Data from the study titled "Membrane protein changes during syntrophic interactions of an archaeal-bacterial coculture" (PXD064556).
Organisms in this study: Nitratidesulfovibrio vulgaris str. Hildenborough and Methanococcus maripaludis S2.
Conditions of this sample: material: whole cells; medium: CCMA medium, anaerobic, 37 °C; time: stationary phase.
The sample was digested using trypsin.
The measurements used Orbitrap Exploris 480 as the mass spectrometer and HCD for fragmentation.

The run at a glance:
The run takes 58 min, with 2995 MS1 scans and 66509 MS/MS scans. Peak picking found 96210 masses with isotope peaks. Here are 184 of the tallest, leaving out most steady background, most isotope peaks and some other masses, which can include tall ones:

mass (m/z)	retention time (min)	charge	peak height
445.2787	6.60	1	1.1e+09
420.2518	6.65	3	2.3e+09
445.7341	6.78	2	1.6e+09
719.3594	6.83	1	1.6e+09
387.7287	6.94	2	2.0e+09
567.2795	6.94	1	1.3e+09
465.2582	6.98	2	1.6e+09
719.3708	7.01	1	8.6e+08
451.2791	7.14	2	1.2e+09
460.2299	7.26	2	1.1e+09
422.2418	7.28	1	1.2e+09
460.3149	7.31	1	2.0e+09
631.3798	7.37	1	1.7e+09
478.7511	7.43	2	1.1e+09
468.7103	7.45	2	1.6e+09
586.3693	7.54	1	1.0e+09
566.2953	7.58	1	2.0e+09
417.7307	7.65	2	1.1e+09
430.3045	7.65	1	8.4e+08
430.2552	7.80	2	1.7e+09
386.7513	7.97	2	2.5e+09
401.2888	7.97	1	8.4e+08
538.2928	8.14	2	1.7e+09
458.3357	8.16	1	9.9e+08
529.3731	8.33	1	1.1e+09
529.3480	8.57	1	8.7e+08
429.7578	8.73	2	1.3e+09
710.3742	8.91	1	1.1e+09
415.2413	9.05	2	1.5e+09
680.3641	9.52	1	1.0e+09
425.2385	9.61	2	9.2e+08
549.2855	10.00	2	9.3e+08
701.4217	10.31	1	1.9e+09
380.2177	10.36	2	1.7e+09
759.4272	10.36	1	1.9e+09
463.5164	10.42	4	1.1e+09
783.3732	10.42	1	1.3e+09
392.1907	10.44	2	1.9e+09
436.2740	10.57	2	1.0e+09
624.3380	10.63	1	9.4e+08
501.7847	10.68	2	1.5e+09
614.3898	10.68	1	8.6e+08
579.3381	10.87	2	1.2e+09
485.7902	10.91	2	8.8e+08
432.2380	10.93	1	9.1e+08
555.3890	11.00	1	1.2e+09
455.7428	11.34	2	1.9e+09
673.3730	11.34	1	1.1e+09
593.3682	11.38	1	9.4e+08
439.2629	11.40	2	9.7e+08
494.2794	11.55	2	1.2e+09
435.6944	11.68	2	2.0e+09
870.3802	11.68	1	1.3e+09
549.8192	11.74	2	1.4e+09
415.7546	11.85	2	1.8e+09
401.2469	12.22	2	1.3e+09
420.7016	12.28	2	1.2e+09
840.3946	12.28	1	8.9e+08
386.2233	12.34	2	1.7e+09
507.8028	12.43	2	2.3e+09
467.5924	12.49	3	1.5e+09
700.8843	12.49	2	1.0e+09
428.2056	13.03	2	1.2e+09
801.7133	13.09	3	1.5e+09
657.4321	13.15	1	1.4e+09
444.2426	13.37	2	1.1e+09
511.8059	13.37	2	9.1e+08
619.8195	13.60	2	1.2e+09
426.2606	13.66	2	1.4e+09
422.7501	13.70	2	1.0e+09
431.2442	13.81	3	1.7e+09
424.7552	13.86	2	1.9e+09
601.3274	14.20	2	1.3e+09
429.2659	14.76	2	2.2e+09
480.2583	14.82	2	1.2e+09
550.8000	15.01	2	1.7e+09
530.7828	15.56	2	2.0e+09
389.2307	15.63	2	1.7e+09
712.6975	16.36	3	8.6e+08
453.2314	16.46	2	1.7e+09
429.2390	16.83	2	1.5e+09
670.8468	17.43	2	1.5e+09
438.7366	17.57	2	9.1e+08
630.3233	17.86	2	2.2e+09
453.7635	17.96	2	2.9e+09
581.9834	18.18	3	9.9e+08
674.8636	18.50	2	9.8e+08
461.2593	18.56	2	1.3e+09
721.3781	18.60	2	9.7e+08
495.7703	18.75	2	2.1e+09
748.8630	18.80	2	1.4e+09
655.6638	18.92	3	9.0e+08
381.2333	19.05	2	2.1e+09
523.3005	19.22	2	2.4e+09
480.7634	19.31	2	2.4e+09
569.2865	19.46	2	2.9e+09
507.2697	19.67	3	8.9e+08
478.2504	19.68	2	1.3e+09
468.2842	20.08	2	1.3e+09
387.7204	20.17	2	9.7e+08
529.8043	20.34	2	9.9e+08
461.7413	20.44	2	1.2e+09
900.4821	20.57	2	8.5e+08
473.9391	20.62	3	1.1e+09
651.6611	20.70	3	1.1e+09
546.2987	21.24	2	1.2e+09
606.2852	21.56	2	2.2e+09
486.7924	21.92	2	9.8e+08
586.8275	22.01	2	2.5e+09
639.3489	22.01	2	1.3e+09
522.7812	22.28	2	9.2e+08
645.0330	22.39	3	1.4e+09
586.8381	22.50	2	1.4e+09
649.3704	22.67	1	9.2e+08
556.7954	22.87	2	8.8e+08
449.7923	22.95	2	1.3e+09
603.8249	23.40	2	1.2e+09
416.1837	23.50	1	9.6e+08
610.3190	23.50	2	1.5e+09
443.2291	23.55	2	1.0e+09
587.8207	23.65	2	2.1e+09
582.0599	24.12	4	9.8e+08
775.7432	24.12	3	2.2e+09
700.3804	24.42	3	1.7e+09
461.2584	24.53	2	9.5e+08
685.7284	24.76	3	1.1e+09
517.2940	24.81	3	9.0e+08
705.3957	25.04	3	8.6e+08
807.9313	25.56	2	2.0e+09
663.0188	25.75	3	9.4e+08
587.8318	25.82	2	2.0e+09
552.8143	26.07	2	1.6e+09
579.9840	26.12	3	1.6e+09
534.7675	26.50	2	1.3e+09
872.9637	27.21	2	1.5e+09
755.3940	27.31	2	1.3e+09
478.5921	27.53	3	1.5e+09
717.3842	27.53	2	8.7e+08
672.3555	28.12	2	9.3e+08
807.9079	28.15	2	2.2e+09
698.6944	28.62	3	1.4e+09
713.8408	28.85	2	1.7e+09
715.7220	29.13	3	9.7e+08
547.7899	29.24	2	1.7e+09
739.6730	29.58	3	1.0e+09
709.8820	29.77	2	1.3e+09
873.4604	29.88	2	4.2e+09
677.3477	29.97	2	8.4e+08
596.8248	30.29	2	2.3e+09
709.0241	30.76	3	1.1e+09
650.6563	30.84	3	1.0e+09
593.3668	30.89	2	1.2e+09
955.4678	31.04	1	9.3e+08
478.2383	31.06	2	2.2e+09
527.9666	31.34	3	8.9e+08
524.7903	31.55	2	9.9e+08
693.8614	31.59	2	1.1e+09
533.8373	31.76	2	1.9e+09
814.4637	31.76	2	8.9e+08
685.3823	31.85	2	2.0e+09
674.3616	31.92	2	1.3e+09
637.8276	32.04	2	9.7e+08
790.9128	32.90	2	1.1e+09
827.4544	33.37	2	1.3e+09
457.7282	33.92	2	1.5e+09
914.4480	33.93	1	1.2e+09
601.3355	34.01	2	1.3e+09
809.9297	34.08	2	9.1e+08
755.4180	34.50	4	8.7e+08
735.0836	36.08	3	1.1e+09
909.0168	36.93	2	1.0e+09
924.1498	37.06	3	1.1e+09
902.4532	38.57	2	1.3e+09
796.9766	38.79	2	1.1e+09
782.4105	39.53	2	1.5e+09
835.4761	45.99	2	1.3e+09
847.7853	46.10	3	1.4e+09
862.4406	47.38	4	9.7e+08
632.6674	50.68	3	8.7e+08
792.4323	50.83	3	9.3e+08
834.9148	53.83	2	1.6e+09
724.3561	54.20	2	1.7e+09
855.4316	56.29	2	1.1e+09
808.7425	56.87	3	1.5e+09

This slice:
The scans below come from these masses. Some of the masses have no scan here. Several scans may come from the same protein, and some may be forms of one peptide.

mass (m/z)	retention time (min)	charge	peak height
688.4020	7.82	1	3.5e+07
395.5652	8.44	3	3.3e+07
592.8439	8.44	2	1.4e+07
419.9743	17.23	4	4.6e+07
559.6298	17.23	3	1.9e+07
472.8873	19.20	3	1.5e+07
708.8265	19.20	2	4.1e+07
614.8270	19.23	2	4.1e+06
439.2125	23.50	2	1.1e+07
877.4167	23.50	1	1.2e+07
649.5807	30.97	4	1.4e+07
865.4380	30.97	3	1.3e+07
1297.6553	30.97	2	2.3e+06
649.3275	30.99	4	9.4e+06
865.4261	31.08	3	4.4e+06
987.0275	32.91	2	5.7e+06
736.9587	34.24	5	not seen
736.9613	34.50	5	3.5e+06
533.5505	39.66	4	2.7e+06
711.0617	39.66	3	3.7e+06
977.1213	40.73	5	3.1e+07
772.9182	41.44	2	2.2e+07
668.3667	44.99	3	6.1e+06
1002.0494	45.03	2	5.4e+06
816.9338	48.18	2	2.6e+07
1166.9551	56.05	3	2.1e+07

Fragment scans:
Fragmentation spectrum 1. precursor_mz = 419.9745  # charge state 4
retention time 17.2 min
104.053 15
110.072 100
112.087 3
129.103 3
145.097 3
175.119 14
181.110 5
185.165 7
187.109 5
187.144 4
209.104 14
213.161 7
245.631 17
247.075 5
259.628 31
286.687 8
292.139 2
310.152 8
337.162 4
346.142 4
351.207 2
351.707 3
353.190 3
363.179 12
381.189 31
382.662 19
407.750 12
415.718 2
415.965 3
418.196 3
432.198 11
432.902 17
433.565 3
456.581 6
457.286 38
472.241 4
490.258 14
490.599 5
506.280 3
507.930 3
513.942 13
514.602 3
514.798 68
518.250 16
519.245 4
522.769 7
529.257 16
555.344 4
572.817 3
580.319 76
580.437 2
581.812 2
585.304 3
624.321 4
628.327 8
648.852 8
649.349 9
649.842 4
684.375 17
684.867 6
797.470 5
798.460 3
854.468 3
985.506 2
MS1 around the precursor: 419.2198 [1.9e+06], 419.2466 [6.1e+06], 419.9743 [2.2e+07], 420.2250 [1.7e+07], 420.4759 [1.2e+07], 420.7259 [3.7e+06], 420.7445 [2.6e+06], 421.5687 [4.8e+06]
Annotated peaks:
y1 175.12
y4++ 286.69
y5++ 351.21
y6++ 407.75
y7++ 457.29
y8++ 514.80
y9++ 580.32
y10++ 648.85
y10+++ 432.90
y11+++ 456.58
y12+++ 490.26
y13+++ 513.94
b2 209.10
b3 310.15
b4 381.19
b5 518.25
b5++ 259.63
b7++ 382.66
b8++ 432.20
y4-NH3 555.34
y6-NH3 797.47
y8-NH3++ 506.28
b3-H2O 292.14
b4-H2O 363.18
a2 181.11
prec-NH3++++ 415.72
int VI-CO 185.17
int VI 213.16
int MD 247.08
int MDV 346.14
immonium M 104.05
immonium H 110.07
immonium R-NH3 112.09
prec-NH3++++ isotope 415.97
y10++ isotope 649.35
Candidate: HATAHMDVIEQLRR
ID confidence: 99%
From: Siroheme decarboxylase beta subunit (ahbB, Q725I2, Nitratidesulfovibrio vulgaris)

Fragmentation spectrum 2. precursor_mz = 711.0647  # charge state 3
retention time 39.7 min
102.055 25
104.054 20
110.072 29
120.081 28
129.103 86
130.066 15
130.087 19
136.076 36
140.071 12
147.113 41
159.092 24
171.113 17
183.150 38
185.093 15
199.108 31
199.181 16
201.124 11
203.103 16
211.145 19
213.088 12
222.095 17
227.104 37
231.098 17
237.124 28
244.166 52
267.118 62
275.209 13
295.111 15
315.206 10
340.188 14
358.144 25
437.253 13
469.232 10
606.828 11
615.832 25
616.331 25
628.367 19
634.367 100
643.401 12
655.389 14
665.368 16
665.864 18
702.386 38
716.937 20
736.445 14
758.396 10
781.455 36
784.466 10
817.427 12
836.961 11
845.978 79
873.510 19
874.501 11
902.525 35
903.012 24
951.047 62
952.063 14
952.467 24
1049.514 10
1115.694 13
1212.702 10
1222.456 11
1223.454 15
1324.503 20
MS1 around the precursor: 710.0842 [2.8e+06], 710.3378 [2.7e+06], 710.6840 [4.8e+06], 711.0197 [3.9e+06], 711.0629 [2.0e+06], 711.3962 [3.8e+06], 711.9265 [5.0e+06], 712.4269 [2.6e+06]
Annotated peaks:
y1 147.11
y2 275.21
y9 1115.69
y11++ 643.40
y12++ 716.94
y13++ 781.46
y14++ 845.98
y15++ 902.53
y16++ 951.05
y16+++ 634.37
b2 231.10
y1-H2O 129.10
y1-NH3 130.09
y14-H2O++ 836.96
b2-H2O 213.09
a1 102.06
a2 203.10
int PLE 340.19
int PLEE 469.23
immonium F 120.08
Candidate: ETPLEEFAVLESLRELKK
ID confidence: 99%
From: Siroheme decarboxylase beta subunit (ahbB, Q725I2, Nitratidesulfovibrio vulgaris)

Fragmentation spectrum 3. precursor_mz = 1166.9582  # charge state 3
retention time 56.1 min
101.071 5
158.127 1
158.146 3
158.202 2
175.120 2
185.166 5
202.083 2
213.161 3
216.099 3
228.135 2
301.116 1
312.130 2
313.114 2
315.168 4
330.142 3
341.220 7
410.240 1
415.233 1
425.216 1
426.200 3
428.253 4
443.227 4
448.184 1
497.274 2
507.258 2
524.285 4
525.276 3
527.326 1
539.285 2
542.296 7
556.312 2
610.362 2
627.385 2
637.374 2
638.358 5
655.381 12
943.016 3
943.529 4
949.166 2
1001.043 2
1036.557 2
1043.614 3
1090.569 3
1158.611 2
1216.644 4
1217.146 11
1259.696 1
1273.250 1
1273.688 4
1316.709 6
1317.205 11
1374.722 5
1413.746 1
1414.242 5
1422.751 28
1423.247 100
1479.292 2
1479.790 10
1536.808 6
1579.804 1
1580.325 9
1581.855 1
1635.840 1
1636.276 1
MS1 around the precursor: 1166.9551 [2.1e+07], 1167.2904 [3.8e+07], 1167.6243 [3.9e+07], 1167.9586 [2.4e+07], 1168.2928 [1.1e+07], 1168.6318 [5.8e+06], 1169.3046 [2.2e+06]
Annotated peaks:
y1 175.12
y9 1043.61
y11 1259.70
y12 1316.71
y22++ 1216.64
y26++ 1422.75
y27++ 1479.29
b2 213.16
b3 341.22
b4 428.25
b5 542.30
b6 655.38
y26-H2O++ 1413.75
b4-H2O 410.24
b5-H2O 524.29
b6-H2O 637.37
b6-NH3 638.36
a2 185.17
a6 627.39
int QSN-H2O 312.13
int VQS 315.17
int QSN 330.14
int QSNL 443.23
immonium Q 101.07
y22++ isotope 1217.15
y26-H2O++ isotope 1414.24
Candidate: IVQSNLPDSLTPYADIAREVGTDEETVLALLR
ID confidence: 90%
From: Siroheme decarboxylase beta subunit (ahbB, Q725I2, Nitratidesulfovibrio vulgaris)

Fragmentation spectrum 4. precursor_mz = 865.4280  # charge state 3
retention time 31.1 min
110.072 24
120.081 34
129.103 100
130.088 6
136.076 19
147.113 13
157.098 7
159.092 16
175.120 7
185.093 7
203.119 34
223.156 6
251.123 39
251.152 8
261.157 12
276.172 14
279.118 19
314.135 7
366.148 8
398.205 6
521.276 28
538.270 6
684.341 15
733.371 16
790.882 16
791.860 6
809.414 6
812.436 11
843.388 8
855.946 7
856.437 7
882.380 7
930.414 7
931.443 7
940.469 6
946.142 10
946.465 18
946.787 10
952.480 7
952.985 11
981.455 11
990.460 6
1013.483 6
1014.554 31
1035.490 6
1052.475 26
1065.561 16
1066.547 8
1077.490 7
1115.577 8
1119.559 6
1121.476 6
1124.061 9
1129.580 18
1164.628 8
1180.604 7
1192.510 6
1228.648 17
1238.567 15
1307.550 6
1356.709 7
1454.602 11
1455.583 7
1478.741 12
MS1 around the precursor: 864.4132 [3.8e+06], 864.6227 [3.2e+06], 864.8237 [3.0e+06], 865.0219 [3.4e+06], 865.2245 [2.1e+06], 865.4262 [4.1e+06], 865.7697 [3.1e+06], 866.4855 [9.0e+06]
Annotated peaks:
y1 147.11
y7 733.37
y10 1014.55
y11 1129.58
y12 1228.65
b8 882.38
b9 981.46
b10 1052.48
b11 1238.57
b14++ 790.88
b17++ 931.44
y1-H2O 129.10
y1-NH3 130.09
immonium H 110.07
immonium W 159.09
Candidate: AGWNHNAMVAWKVDPAIVEEAGTK
ID confidence: 90%
From: Siroheme decarboxylase beta subunit (ahbB, Q725I2, Nitratidesulfovibrio vulgaris)

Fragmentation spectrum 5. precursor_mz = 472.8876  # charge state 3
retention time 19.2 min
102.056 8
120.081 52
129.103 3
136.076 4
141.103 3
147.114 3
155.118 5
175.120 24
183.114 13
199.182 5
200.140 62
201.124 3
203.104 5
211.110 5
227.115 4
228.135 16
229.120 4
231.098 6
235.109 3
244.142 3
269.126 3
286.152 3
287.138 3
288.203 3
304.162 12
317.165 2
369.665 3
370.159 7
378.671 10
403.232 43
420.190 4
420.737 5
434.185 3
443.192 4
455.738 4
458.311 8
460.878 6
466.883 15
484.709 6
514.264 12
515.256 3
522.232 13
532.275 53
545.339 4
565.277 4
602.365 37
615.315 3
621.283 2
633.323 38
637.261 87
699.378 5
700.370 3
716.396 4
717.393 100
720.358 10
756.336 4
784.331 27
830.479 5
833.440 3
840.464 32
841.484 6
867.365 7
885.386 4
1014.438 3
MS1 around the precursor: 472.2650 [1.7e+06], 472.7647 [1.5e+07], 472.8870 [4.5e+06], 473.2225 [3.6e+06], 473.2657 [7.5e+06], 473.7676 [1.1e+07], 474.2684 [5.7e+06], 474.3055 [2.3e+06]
Annotated peaks:
y1 175.12
y2 304.16
y3 403.23
y4 532.28
y5 633.32
y5++ 317.17
b2 244.14
b4 522.23
b5 637.26
b6 784.33
b7 885.39
b7++ 443.19
y2-H2O 286.15
y2-NH3 287.14
y4-H2O 514.26
y5-H2O 615.32
b2-NH3 227.12
b7-H2O 867.37
b7-H2O++ 434.19
a6 756.34
prec-H2O+++ 466.88
int EV-CO 201.12
int TE-CO 203.10
int EV-H2O 211.11
int EV 229.12
int TE 231.10
immonium E 102.06
immonium F 120.08
immonium Y 136.08
Candidate: SRYDDFTEVER
ID confidence: 99%
From: Siroheme decarboxylase beta subunit (ahbB, Q725I2, Nitratidesulfovibrio vulgaris)
Probably co-isolated: NLDGSGIIR (2+, m/z 472.76): b2 228.14, y2 288.20, y4 458.31, y5 545.34, y6 602.37, y7 717.39, y8 830.48

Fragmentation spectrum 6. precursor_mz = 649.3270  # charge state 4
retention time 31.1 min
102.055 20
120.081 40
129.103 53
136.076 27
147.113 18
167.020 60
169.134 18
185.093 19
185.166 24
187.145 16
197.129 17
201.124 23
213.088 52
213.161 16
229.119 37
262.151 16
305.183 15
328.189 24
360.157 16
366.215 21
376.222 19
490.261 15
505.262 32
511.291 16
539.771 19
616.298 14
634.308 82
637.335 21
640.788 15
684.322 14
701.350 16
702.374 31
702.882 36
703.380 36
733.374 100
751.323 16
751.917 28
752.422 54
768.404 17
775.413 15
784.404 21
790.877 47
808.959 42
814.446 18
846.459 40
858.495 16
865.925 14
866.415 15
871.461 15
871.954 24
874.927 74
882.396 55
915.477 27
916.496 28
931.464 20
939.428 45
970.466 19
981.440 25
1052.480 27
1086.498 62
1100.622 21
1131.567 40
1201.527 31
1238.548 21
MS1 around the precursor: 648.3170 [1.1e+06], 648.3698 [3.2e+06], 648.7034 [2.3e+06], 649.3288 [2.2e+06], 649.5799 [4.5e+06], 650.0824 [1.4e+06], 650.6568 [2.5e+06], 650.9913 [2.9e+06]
The same neutral mass as scan 4, at another charge and at about the same time. The peaks in common include that scan's b9, b10, b11, b14++, b17++, y1 and y7.
Annotated peaks:
y1 147.11
y3 305.18
y4 376.22
y5 505.26
y6 634.31
y7 733.37
y8 846.46
b7 751.32
b9 981.44
b10 1052.48
b11 1238.55
b14++ 790.88
b16++ 874.93
b17++ 931.46
y1-H2O 129.10
y6-H2O 616.30
y21-H2O++ 1131.57
b16-H2O++ 865.93
b16-NH3++ 866.42
immonium E 102.06
Candidate: AGWNHNAMVAWKVDPAIVEEAGTK
ID confidence: 99%
From: Siroheme decarboxylase beta subunit (ahbB, Q725I2, Nitratidesulfovibrio vulgaris)

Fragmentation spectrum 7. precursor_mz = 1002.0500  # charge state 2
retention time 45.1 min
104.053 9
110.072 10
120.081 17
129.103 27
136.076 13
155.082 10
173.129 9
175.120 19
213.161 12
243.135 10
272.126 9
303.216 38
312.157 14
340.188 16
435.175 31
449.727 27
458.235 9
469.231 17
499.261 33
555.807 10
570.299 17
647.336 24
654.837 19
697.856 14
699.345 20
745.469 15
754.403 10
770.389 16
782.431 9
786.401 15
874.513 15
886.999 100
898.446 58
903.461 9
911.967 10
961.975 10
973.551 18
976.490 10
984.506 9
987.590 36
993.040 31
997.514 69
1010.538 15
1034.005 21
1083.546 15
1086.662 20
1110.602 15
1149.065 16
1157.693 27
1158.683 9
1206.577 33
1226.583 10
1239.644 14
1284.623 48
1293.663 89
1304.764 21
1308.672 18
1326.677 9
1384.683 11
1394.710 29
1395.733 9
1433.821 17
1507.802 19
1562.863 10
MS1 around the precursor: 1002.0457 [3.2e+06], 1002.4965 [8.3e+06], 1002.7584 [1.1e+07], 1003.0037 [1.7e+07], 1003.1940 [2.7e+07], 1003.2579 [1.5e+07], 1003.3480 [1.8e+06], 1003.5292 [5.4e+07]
Annotated peaks:
y6 745.47
y7 874.51
y8 987.59
y9 1086.66
y10 1157.69
y11 1304.76
y12 1433.82
y13 1562.86
y15++ 887.00
y1-H2O 129.10
prec-H2O++ 993.04
int PLE 340.19
int PLEE 469.23
immonium F 120.08
Candidate: ETPLEEFAVLESLRELK
ID confidence: 99%
From: Siroheme decarboxylase beta subunit (ahbB, Q725I2, Nitratidesulfovibrio vulgaris)

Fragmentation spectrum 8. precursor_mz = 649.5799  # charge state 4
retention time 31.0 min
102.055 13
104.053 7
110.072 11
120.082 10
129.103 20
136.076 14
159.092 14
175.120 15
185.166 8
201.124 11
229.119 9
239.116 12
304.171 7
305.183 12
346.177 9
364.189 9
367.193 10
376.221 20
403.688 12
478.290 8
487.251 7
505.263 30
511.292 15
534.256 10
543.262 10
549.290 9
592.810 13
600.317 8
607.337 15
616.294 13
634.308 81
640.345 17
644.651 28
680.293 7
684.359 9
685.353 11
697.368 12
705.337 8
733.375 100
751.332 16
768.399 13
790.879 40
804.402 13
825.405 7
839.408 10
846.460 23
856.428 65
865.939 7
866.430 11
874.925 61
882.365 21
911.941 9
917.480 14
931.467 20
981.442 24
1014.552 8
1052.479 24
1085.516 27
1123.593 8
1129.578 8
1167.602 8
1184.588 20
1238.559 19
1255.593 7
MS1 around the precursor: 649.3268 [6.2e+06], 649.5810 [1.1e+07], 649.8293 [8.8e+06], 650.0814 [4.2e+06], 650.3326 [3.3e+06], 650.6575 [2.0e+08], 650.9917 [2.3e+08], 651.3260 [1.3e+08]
Annotated peaks:
y3 305.18
y4 376.22
y5 505.26
y6 634.31
y7 733.38
y7++ 367.19
y8 846.46
y10 1014.55
y11 1129.58
b6 680.29
b7 751.33
b8 882.37
b9 981.44
b10 1052.48
b11 1238.56
b14++ 790.88
b15++ 839.41
b16++ 874.93
b17++ 931.47
y1-H2O 129.10
y5-H2O 487.25
y6-H2O 616.29
int VE-CO 201.12
int VE 229.12
immonium E 102.06
immonium M 104.05
immonium H 110.07
immonium W 159.09
Candidate: AGWNHNAMVAWKVDPAIVEEAGTK selected as M+1
ID confidence: 99%
From: Siroheme decarboxylase beta subunit (ahbB, Q725I2, Nitratidesulfovibrio vulgaris)

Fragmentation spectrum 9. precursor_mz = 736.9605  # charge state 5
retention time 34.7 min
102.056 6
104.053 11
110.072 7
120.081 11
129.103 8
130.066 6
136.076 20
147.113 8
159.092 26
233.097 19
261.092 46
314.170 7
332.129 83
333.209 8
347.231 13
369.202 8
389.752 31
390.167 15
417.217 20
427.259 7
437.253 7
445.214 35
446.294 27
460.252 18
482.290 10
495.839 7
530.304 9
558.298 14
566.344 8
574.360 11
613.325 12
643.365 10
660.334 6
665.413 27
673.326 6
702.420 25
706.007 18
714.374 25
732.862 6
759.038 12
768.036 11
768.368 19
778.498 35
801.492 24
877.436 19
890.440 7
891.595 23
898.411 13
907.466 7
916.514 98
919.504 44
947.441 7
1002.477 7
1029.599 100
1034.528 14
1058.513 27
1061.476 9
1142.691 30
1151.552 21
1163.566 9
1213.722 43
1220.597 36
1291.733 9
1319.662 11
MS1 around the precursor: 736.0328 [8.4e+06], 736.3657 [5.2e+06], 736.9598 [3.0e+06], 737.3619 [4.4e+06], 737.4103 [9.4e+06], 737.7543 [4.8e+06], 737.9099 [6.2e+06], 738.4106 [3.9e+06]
Annotated peaks:
y3 369.20
y4 482.29
y5 613.33
y6 714.37
y7 877.44
b19++ 1058.51
b19+++ 706.01
b20++ 1151.55
b20+++ 768.04
immonium E 102.06
immonium M 104.05
immonium H 110.07
immonium Y 136.08
immonium W 159.09
b20+++ isotope 768.37
Candidate: AAEHPHISHVYYRPSSAPDWPYELYTMIHGR
ID confidence: 60%
Other contenders: another sequence or form (40%)
From: Siroheme decarboxylase beta subunit (ahbB, Q725I2, Nitratidesulfovibrio vulgaris), if the peptide is right
Probably co-isolated: RAPGLAVILVGEDPASQVYVR (3+, m/z 737.42): y3 437.25, b6 566.34, b7 665.41, b8 778.50, y8 919.50, y9 1034.53, y11 1220.60, y12 1319.66

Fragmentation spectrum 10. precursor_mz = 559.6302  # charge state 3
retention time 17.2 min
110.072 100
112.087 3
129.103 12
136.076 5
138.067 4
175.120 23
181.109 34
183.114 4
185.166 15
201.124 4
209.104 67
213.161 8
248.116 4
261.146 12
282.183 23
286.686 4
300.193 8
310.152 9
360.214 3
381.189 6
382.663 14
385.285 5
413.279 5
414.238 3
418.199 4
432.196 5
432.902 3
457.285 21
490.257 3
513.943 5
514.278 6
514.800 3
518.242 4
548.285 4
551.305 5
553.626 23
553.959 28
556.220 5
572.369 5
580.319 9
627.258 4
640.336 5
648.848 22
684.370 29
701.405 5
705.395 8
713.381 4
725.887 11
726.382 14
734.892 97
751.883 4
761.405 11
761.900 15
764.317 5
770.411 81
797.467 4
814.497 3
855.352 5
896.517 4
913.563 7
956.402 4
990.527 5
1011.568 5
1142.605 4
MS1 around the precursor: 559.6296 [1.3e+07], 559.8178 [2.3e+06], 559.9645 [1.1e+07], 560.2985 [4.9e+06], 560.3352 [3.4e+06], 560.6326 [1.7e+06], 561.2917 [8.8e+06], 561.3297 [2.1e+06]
The same neutral mass as scan 1, in a different charge state and at about the same time. Shared peaks include that scan's b8++, y1, y4++, y7++, y8++, y9++, y10++ and y13+++.
Annotated peaks:
y1 175.12
y4 572.37
y4++ 286.69
y5 701.41
y6 814.50
y7 913.56
y7++ 457.29
y8++ 514.80
y9++ 580.32
y10++ 648.85
y11++ 684.37
y12++ 734.89
y13++ 770.41
y13+++ 513.94
b2 209.10
b3 310.15
b4 381.19
b7 764.32
b7++ 382.66
b8++ 432.20
b13++ 751.88
y6-NH3 797.47
y8-NH3 1011.57
y9-NH3 1142.61
y10-NH3++ 640.34
y12-H2O++ 725.89
y12-NH3++ 726.38
y13-H2O++ 761.41
y13-NH3++ 761.90
a2 181.11
prec-H2O+++ 553.63
prec-NH3+++ 553.96
int VI-CO 185.17
int VI 213.16
immonium H 110.07
immonium R-NH3 112.09
y13+++ isotope 514.28
Candidate: HATAHMDVIEQLRR
ID confidence: 99%
From: Siroheme decarboxylase beta subunit (ahbB, Q725I2, Nitratidesulfovibrio vulgaris)

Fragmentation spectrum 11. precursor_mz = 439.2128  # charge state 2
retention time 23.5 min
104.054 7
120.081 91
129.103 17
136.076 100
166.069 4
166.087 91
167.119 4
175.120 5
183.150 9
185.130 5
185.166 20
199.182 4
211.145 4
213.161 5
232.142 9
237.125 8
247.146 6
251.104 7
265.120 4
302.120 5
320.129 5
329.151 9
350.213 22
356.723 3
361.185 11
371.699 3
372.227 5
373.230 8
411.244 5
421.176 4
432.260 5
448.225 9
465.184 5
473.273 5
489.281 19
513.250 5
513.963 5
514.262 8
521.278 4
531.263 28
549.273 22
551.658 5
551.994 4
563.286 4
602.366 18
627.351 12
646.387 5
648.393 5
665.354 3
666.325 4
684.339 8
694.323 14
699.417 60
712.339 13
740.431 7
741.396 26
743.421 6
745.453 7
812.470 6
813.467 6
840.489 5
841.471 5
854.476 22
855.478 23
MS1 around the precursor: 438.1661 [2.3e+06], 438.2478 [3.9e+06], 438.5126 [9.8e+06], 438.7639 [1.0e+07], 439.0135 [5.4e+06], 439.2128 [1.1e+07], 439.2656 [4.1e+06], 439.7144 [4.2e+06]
Annotated peaks:
y1 166.09
y2 329.15
b4 448.23
b5 549.27
b6 712.34
b5-H2O 531.26
b6-H2O 694.32
a5 521.28
a6 684.34
int TY-CO 237.13
int TY 265.12
int TSM-H2O 302.12
int TSM 320.13
int TSMT 421.18
immonium M 104.05
immonium F 120.08
immonium Y 136.08
Candidate: KTSMTYF
ID confidence: 95%
From: Siroheme decarboxylase beta subunit (ahbB, Q725I2, Nitratidesulfovibrio vulgaris)
Probably co-isolated: VLLREDLNVPLKEGR (4+, m/z 438.51): y1 175.12, b2 213.16, y2 232.14, y3 361.19, y4 489.28, y5 602.37, y6 699.42

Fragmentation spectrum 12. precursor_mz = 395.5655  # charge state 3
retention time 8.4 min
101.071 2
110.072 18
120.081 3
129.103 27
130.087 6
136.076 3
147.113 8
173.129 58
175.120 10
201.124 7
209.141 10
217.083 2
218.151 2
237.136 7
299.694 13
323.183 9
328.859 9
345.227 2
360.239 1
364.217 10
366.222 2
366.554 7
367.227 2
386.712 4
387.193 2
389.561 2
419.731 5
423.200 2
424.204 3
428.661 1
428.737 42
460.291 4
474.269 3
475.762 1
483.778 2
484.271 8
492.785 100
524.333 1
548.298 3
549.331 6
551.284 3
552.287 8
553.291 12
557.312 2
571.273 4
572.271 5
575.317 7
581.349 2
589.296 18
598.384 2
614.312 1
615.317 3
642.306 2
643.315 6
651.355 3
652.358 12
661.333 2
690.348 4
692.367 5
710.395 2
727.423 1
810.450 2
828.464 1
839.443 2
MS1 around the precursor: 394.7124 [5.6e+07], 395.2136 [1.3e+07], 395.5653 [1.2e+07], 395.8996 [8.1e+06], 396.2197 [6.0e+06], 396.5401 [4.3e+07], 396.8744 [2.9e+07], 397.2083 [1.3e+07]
Annotated peaks:
y1 175.12
y5 598.38
y5++ 299.69
y6 727.42
y6++ 364.22
y7++ 428.74
y8++ 492.79
y8+++ 328.86
y9++ 549.33
y9+++ 366.55
b2 201.12
y4-NH3 524.33
y5-NH3 581.35
y6-NH3 710.40
y7-NH3 839.44
y7-H2O++ 419.73
y8-H2O++ 483.78
y8-NH3++ 484.27
a2 173.13
prec-H2O+++ 389.56
Candidate: SLKEEGPIRR
ID confidence: 99%
From: Siroheme decarboxylase beta subunit (ahbB, Q725I2, Nitratidesulfovibrio vulgaris)

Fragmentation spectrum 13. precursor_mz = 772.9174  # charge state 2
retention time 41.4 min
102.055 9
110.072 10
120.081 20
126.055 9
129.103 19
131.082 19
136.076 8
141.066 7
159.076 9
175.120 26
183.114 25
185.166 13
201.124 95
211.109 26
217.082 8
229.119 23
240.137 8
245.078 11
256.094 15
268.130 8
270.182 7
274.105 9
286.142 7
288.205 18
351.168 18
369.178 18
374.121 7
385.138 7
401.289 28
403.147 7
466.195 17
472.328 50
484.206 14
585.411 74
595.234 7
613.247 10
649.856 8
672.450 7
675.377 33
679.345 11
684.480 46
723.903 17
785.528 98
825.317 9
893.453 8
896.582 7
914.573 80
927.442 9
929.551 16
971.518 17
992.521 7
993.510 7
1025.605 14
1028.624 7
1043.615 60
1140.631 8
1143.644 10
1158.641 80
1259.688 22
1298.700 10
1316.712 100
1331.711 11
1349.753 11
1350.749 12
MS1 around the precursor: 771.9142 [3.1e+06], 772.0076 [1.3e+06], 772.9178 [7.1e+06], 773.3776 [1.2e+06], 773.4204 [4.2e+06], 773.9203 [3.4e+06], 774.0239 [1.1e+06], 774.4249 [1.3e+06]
Relative to scan 3, this peptide measures about 1954.03 Da lighter. Recurring here: that scan's y1, y9, y11 and y12.
Annotated peaks:
y1 175.12
y2 288.21
y3 401.29
y4 472.33
y5 585.41
y6 684.48
y7 785.53
y8 914.57
y9 1043.62
y10 1158.64
y11 1259.69
y12 1316.71
b2 229.12
b3 286.14
y9-H2O 1025.61
y10-H2O 1140.63
y12-H2O 1298.70
y12-H2O++ 649.86
b2-H2O 211.11
b3-H2O 268.13
b4-H2O 369.18
b5-H2O 484.21
b6-H2O 613.25
a1 102.06
a2 201.12
int GT-CO 131.08
int GT-H2O 141.07
int GT 159.08
int TD 217.08
int DE 245.08
int GTD-H2O 256.09
int GTD 274.11
int DEE 374.12
int GTDE 403.15
Candidate: EVGTDEETVLALLR
ID confidence: 99%
From: Siroheme decarboxylase beta subunit (ahbB, Q725I2, Nitratidesulfovibrio vulgaris)
Probably co-isolated: VLGMDVDAAGLITLR (2+, m/z 772.43): b3 270.18, y9 929.55, y11 1143.64, y13 1331.71

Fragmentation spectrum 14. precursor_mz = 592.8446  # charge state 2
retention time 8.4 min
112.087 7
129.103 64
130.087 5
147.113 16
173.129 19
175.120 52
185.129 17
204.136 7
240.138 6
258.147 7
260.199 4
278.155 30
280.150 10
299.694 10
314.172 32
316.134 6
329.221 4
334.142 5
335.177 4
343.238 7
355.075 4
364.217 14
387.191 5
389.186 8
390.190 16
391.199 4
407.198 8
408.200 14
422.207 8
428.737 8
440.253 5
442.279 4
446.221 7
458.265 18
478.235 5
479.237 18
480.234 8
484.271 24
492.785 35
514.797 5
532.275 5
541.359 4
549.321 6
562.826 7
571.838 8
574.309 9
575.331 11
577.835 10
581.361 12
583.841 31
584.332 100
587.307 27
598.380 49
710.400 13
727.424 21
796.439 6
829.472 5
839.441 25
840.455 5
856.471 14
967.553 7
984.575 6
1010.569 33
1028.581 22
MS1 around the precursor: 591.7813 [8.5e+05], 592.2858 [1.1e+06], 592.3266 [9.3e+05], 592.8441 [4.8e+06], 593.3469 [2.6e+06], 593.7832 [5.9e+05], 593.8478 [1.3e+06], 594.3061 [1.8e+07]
The same neutral mass as scan 12, in a different charge state and at about the same time. The peaks in common include that scan's y1, y5, y5++, y6, y6++, y7++, y8++ and y9++.
Annotated peaks:
y1 175.12
y4 541.36
y5 598.38
y5++ 299.69
y6 727.42
y6++ 364.22
y7 856.47
y7++ 428.74
y8 984.58
y8++ 492.79
y9++ 549.32
b3 329.22
b4 458.27
b5 587.31
b9 1010.57
y5-NH3 581.36
y6-NH3 710.40
y7-NH3 839.44
y8-NH3++ 484.27
b4-H2O 440.25
a2 173.13
prec-H2O++ 583.84
prec-NH3++ 584.33
int KE-H2O 240.14
int KE 258.15
int KEE 387.19
immonium R-NH3 112.09
Candidate: SLKEEGPIRR
ID confidence: 99%
From: Siroheme decarboxylase beta subunit (ahbB, Q725I2, Nitratidesulfovibrio vulgaris)

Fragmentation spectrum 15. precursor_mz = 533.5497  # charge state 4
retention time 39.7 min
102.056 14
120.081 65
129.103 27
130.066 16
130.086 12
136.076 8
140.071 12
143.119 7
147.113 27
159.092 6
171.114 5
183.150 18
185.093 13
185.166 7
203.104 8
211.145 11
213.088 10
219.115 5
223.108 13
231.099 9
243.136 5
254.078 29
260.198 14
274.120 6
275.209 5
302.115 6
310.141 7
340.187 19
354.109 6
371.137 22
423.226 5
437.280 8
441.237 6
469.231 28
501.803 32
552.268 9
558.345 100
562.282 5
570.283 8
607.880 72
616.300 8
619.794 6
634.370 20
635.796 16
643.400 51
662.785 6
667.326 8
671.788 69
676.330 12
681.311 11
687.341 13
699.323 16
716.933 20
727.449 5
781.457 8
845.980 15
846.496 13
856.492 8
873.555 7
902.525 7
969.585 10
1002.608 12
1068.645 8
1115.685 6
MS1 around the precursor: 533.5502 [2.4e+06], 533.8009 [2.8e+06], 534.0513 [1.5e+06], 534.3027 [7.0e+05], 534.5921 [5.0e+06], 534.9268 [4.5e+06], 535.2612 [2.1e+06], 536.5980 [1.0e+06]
The same neutral mass as scan 2, in a different charge state and at about the same time. The peaks in common include that scan's y2, y9, y11++, y12++, y13++, y14++, y15++ and y16+++.
Annotated peaks:
y1 147.11
y2 275.21
y7 873.56
y7++ 437.28
y8 1002.61
y8++ 501.80
y9 1115.69
y9++ 558.35
y10++ 607.88
y11++ 643.40
y12++ 716.93
y13++ 781.46
y14++ 845.98
y15++ 902.53
y16+++ 634.37
b2 231.10
b4 441.24
b5 570.28
b6 699.32
y1-H2O 129.10
y1-NH3 130.09
b2-H2O 213.09
b3-H2O 310.14
b4-H2O 423.23
b5-H2O 552.27
b6-H2O 681.31
a1 102.06
a2 203.10
int AV-CO 143.12
int AV 171.11
int PL-CO 183.15
int PL 211.15
int FA 219.12
int LE 243.14
int PLE 340.19
int PLEE 469.23
int PLEEF 616.30
int PLEEFA 687.34
immonium F 120.08
Candidate: ETPLEEFAVLESLRELKK
ID confidence: 99%
From: Siroheme decarboxylase beta subunit (ahbB, Q725I2, Nitratidesulfovibrio vulgaris)

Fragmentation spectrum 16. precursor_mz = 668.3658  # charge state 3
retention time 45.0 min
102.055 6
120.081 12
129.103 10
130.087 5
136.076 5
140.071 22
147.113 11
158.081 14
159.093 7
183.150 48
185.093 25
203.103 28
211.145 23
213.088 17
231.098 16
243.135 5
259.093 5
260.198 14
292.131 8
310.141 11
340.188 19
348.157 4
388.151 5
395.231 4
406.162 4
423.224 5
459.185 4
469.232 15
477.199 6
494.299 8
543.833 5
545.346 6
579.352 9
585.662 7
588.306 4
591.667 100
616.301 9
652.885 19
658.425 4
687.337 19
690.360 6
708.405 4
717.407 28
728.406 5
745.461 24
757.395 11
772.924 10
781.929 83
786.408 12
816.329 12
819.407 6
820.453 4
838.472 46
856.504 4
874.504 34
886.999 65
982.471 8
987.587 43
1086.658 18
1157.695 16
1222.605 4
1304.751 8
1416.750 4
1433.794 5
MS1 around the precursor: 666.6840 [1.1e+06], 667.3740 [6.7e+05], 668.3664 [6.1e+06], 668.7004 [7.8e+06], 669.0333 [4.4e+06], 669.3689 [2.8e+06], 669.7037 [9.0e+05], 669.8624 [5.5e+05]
The same neutral mass as scan 7, in a different charge state and at about the same time. Recurring here: scan 7's y6, y7, y8, y9, y10, y12 and y15++.
Annotated peaks:
y1 147.11
y2 260.20
y4 545.35
y5 658.43
y6 745.46
y7 874.50
y8 987.59
y8++ 494.30
y9 1086.66
y9++ 543.83
y10 1157.70
y10++ 579.35
y11++ 652.89
y12 1433.79
y12++ 717.41
y13++ 781.93
y14++ 838.47
y15++ 887.00
y15+++ 591.67
b2 231.10
y1-H2O 129.10
y1-NH3 130.09
y12-H2O++ 708.41
y13-H2O++ 772.92
b2-H2O 213.09
b3-H2O 310.14
b4-H2O 423.22
a1 102.06
a2 203.10
int PL-CO 183.15
int PL 211.15
int LE 243.14
int EE 259.09
int PLE 340.19
int EFA 348.16
int EEF-H2O 388.15
int EEF 406.16
int PLEE 469.23
int EEFA 477.20
int PLEEF 616.30
int PLEEFA 687.34
immonium F 120.08
Candidate: ETPLEEFAVLESLRELK
ID confidence: 99%
From: Siroheme decarboxylase beta subunit (ahbB, Q725I2, Nitratidesulfovibrio vulgaris)

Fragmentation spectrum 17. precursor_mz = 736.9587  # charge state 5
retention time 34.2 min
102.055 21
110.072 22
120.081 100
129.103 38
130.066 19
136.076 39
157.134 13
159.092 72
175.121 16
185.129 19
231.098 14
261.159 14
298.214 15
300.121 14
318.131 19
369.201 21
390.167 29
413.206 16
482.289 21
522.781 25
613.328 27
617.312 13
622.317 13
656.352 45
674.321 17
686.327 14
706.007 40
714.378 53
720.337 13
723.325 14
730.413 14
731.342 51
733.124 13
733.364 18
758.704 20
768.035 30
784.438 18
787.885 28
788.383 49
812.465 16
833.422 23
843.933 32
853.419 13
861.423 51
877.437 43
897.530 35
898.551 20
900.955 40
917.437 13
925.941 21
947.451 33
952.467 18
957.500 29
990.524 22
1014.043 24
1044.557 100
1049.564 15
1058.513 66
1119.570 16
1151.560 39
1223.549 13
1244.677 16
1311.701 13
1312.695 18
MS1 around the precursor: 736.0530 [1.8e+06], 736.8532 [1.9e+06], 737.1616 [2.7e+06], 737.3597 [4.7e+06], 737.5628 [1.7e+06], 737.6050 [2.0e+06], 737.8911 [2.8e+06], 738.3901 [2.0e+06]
Annotated peaks:
y1 175.12
y3 369.20
y4 482.29
y5 613.33
y6 714.38
y7 877.44
y8 990.52
y9 1119.57
b17++ 952.47
b19++ 1058.51
b19+++ 706.01
b20++ 1151.56
b20+++ 768.04
b8-H2O++ 413.21
prec-H2O^5 733.36
int PYE 390.17
immonium E 102.06
immonium H 110.07
immonium Y 136.08
immonium W 159.09
Candidate: AAEHPHISHVYYRPSSAPDWPYELYTMIHGR
ID confidence: 90%
From: Siroheme decarboxylase beta subunit (ahbB, Q725I2, Nitratidesulfovibrio vulgaris)

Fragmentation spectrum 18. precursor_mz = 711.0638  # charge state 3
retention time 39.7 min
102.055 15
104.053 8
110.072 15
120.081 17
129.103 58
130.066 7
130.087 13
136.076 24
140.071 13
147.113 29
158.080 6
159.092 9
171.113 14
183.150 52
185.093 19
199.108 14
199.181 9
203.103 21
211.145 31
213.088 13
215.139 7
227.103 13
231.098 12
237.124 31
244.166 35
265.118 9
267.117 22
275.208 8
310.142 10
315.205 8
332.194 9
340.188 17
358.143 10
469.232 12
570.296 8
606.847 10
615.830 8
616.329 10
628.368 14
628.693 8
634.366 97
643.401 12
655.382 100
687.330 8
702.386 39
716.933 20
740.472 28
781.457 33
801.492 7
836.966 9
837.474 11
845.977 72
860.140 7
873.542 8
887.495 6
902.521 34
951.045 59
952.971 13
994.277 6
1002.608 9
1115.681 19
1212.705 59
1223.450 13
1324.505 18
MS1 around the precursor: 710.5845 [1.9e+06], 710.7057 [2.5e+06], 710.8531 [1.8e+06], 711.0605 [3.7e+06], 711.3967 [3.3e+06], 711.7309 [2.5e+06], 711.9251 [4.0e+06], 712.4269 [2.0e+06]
Same neutral mass as scan 15, at another charge and at about the same time. Recurring here: scan 15's y8, y9, y11++, y12++, y13++, y14++, y15++ and y16+++.
Annotated peaks:
y1 147.11
y2 275.21
y7 873.54
y8 1002.61
y9 1115.68
y11++ 643.40
y12++ 716.93
y13++ 781.46
y14++ 845.98
y15++ 902.52
y16++ 951.05
y16+++ 634.37
b2 231.10
y1-H2O 129.10
y1-NH3 130.09
y14-H2O++ 836.97
y14-NH3++ 837.47
b2-H2O 213.09
b3-H2O 310.14
a1 102.06
a2 203.10
int PLE 340.19
int PLEE 469.23
immonium F 120.08
Candidate: ETPLEEFAVLESLRELKK
ID confidence: 99%
From: Siroheme decarboxylase beta subunit (ahbB, Q725I2, Nitratidesulfovibrio vulgaris)
Probably co-isolated: LPPDFIPVLVGQK (2+, m/z 711.93): b2 211.15, y3 332.19, b5 570.30, y7 740.47, y11 1212.71

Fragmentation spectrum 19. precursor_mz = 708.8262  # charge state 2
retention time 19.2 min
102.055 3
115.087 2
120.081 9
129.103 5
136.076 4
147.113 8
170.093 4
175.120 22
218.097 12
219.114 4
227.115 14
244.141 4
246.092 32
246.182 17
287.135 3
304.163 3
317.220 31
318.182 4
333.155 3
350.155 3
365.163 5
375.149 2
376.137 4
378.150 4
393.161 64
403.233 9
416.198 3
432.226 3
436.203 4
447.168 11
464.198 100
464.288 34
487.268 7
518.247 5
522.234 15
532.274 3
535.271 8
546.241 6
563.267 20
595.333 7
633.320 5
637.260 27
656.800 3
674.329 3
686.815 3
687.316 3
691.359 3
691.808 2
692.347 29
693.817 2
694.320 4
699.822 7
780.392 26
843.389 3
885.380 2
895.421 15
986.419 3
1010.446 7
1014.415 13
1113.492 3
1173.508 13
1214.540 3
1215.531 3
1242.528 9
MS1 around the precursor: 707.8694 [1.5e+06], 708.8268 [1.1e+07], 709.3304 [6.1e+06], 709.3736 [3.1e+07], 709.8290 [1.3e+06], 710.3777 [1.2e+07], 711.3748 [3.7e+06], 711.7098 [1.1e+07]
Same neutral mass as scan 5, at another charge and at about the same time. The peaks in common include that scan's b4, b5, b7, y1, y2, y3, y4 and y5.
Annotated peaks:
y1 175.12
y2 304.16
y3 403.23
y4 532.27
y5 633.32
y6 780.39
y7 895.42
y8 1010.45
y9 1173.51
b2 244.14
b4 522.23
b5 637.26
b7 885.38
b8 1014.42
b9 1113.49
b10 1242.53
y2-NH3 287.14
y10-NH3++ 656.80
b2-NH3 227.12
a8 986.42
a10 1214.54
prec-H2O++ 699.82
immonium E 102.06
immonium F 120.08
immonium Y 136.08
Candidate: SRYDDFTEVER
ID confidence: 99%
From: Siroheme decarboxylase beta subunit (ahbB, Q725I2, Nitratidesulfovibrio vulgaris)

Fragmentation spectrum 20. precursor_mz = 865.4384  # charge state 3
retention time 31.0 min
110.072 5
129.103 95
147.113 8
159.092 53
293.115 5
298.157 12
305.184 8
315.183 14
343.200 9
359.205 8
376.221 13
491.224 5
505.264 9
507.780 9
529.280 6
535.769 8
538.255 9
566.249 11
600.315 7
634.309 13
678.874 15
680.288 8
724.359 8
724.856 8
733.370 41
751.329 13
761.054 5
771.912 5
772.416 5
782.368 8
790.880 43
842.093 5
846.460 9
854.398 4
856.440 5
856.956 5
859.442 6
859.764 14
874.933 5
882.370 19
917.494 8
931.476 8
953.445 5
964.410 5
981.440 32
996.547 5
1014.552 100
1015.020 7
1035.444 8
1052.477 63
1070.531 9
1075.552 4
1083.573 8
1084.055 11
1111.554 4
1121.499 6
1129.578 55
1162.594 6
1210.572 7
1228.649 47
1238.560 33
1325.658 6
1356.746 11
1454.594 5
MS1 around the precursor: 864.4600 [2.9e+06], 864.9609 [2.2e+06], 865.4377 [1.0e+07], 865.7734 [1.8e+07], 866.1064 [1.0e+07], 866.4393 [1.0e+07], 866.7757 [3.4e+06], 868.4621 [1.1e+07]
Same neutral mass as scan 6, in a different charge state and at about the same time. Recurring here: that scan's b16++, y1, y3, y4, y5, y6, y7 and y8.
Annotated peaks:
y1 147.11
y3 305.18
y4 376.22
y5 505.26
y6 634.31
y7 733.37
y8 846.46
y9 917.49
y10 1014.55
y10++ 507.78
y11 1129.58
y12 1228.65
y13 1356.75
y13++ 678.87
y14++ 771.91
y19++ 1015.02
b5 566.25
b6 680.29
b7 751.33
b8 882.37
b9 981.44
b9++ 491.22
b10 1052.48
b11 1238.56
b14++ 790.88
b16++ 874.93
y1-H2O 129.10
y10-H2O 996.55
b9-NH3 964.41
b10-NH3 1035.44
b13-H2O++ 724.36
b13-NH3++ 724.86
b14-NH3++ 782.37
a5 538.26
a9 953.45
prec-NH3+++ 859.76
int WK 315.18
int KVD 343.20
int WKVD 529.28
immonium H 110.07
immonium W 159.09
y14++ isotope 772.42
Candidate: AGWNHNAMVAWKVDPAIVEEAGTK
ID confidence: 99%
From: Siroheme decarboxylase beta subunit (ahbB, Q725I2, Nitratidesulfovibrio vulgaris)

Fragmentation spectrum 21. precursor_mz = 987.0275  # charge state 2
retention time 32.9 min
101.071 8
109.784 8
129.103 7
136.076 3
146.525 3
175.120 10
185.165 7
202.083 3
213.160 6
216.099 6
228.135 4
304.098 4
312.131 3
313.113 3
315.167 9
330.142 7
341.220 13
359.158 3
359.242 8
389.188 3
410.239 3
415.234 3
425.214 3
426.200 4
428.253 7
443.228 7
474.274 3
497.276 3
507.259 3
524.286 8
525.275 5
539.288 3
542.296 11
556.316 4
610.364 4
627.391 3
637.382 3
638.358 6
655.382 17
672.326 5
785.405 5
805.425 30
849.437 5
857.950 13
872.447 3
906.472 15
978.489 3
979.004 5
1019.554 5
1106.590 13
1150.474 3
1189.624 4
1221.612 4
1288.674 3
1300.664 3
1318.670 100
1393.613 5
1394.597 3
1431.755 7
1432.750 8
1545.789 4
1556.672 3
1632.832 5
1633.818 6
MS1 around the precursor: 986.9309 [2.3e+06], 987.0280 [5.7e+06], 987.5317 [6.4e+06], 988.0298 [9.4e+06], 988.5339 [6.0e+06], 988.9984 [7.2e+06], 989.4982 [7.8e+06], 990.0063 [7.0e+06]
Against scan 3, the neutral mass is about 1525.81 Da lighter. Shared peaks include scan 3's b2, b3, b4, b5, b6 and y1.
Annotated peaks:
y1 175.12
y3 359.24
y4 474.27
y7 805.43
y8 906.47
y9 1019.55
y10 1106.59
y11 1221.61
y12 1318.67
y13 1431.76
y14 1545.79
y15 1632.83
b2 213.16
b3 341.22
b4 428.25
b5 542.30
b6 655.38
y12-H2O 1300.66
b4-H2O 410.24
b5-H2O 524.29
b5-NH3 525.28
b6-NH3 638.36
a2 185.17
int SN 202.08
int QS 216.10
int VQ 228.14
int QSN-H2O 312.13
int VQS 315.17
int QSN 330.14
int QSNL 443.23
immonium Q 101.07
immonium Y 136.08
y13 isotope 1432.75
Candidate: IVQSNLPDSLTPYADIAR
ID confidence: 99%
From: Siroheme decarboxylase beta subunit (ahbB, Q725I2, Nitratidesulfovibrio vulgaris)

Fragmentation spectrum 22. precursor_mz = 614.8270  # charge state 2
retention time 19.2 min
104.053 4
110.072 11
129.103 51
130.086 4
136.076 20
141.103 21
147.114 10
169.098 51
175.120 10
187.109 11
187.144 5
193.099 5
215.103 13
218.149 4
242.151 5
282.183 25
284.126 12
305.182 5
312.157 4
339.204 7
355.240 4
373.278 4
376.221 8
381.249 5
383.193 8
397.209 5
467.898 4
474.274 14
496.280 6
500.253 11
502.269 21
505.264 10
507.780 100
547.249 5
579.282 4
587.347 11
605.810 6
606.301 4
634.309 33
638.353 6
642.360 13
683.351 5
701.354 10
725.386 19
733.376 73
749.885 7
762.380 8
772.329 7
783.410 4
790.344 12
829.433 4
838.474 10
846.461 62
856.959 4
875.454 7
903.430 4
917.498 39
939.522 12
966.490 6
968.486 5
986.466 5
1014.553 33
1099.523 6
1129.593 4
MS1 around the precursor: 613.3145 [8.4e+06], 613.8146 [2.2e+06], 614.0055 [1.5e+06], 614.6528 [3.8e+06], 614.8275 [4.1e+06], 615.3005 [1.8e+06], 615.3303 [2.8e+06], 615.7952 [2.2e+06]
Against scan 4, the neutral mass is about 1365.62 Da lighter. The peaks in common include scan 4's y1, y7 and y10.
Annotated peaks:
y1 147.11
y3 305.18
y4 376.22
y5 505.26
y6 634.31
y7 733.38
y8 846.46
y9 917.50
y10 1014.55
y10++ 507.78
b2 215.10
b3 312.16
b4 383.19
b5 496.28
y1-H2O 129.10
y1-NH3 130.09
y8-NH3 829.43
a2 187.11
int PA-CO 141.10
int PA 169.10
int PAI 282.18
int DPA 284.13
int PAIV 381.25
int DPAI 397.21
Candidate: VDPAIVEEAGTK
ID confidence: 99%
From: Siroheme decarboxylase beta subunit (ahbB, Q725I2, Nitratidesulfovibrio vulgaris)

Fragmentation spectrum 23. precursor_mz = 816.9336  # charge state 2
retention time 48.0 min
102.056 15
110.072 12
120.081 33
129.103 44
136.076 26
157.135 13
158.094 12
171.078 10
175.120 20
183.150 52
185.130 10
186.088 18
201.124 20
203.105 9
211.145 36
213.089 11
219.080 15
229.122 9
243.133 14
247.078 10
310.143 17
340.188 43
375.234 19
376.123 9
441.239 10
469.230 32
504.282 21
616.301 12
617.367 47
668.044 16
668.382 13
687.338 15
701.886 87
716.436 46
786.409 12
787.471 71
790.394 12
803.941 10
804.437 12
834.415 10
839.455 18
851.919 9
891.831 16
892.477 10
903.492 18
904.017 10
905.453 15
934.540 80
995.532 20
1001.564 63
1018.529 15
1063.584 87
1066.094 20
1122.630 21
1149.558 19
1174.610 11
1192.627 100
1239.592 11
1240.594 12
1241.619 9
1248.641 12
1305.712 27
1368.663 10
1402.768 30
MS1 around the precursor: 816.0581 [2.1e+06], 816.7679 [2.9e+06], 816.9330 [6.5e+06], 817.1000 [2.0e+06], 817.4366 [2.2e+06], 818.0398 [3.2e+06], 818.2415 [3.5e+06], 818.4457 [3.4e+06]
Relative to scan 16, this peptide measures about 370.22 Da lighter. Moved by the same mass: that scan's y4 to 175.12 (y1 here), y6 to 375.23 (y3 here), y7 to 504.28 (y4 here), y8 to 617.37 (y5 here), y9 to 716.44 (y6 here).
Annotated peaks:
y1 175.12
y3 375.23
y4 504.28
y5 617.37
y6 716.44
y7 787.47
y8 934.54
y9 1063.58
y10 1192.63
y11 1305.71
y12 1402.77
y12++ 701.89
b4 441.24
y1-NH3 158.09
y10-H2O 1174.61
b2-H2O 213.09
b3-H2O 310.14
a1 102.06
a2 203.11
int PL-CO 183.15
int SL 201.12
int PL 211.15
int LE 243.13
int PLE 340.19
int PLEE 469.23
int PLEEF 616.30
int PLEEFA 687.34
immonium F 120.08
Candidate: ETPLEEFAVLESLR
ID confidence: 99%
From: Siroheme decarboxylase beta subunit (ahbB, Q725I2, Nitratidesulfovibrio vulgaris)

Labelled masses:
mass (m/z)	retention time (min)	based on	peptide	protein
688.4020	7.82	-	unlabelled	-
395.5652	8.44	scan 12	SLKEEGPIRR	ahbB
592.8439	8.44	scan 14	SLKEEGPIRR	ahbB
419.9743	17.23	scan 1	HATAHMDVIEQLRR	ahbB
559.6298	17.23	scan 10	HATAHMDVIEQLRR	ahbB
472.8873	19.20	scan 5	SRYDDFTEVER	ahbB
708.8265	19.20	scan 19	SRYDDFTEVER	ahbB
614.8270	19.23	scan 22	VDPAIVEEAGTK	ahbB
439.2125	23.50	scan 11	KTSMTYF	ahbB
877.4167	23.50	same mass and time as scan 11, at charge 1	KTSMTYF	ahbB
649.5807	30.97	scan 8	AGWNHNAMVAWKVDPAIVEEAGTK selected as M+1	ahbB
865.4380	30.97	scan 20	AGWNHNAMVAWKVDPAIVEEAGTK	ahbB
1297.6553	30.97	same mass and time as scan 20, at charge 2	AGWNHNAMVAWKVDPAIVEEAGTK	ahbB
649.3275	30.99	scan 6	AGWNHNAMVAWKVDPAIVEEAGTK	ahbB
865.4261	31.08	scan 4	AGWNHNAMVAWKVDPAIVEEAGTK	ahbB
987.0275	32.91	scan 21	IVQSNLPDSLTPYADIAR	ahbB
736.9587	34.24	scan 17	AAEHPHISHVYYRPSSAPDWPYELYTMIHGR	ahbB
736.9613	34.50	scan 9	AAEHPHISHVYYRPSSAPDWPYELYTMIHGR (uncertain)	ahbB, if the peptide is right
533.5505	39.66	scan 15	ETPLEEFAVLESLRELKK	ahbB
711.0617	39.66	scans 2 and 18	ETPLEEFAVLESLRELKK	ahbB
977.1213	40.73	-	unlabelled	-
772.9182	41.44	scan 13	EVGTDEETVLALLR	ahbB
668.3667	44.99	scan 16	ETPLEEFAVLESLRELK	ahbB
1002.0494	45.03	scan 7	ETPLEEFAVLESLRELK	ahbB
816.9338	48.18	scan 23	ETPLEEFAVLESLR	ahbB
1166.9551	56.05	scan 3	IVQSNLPDSLTPYADIAREVGTDEETVLALLR	ahbB

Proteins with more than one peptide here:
- Scans 1, 2, 3, 4, 5, 6, 7, 8, 10, 11, 12, 13, 14, 15, 16, 17, 18, 19, 20, 21, 22 and 23: 13 peptides of Siroheme decarboxylase beta subunit (ahbB, Q725I2, Nitratidesulfovibrio vulgaris). These scans cover residues 2-12, 17-58 and 68-160 of its 160 residues. Scan 9 may belong here too.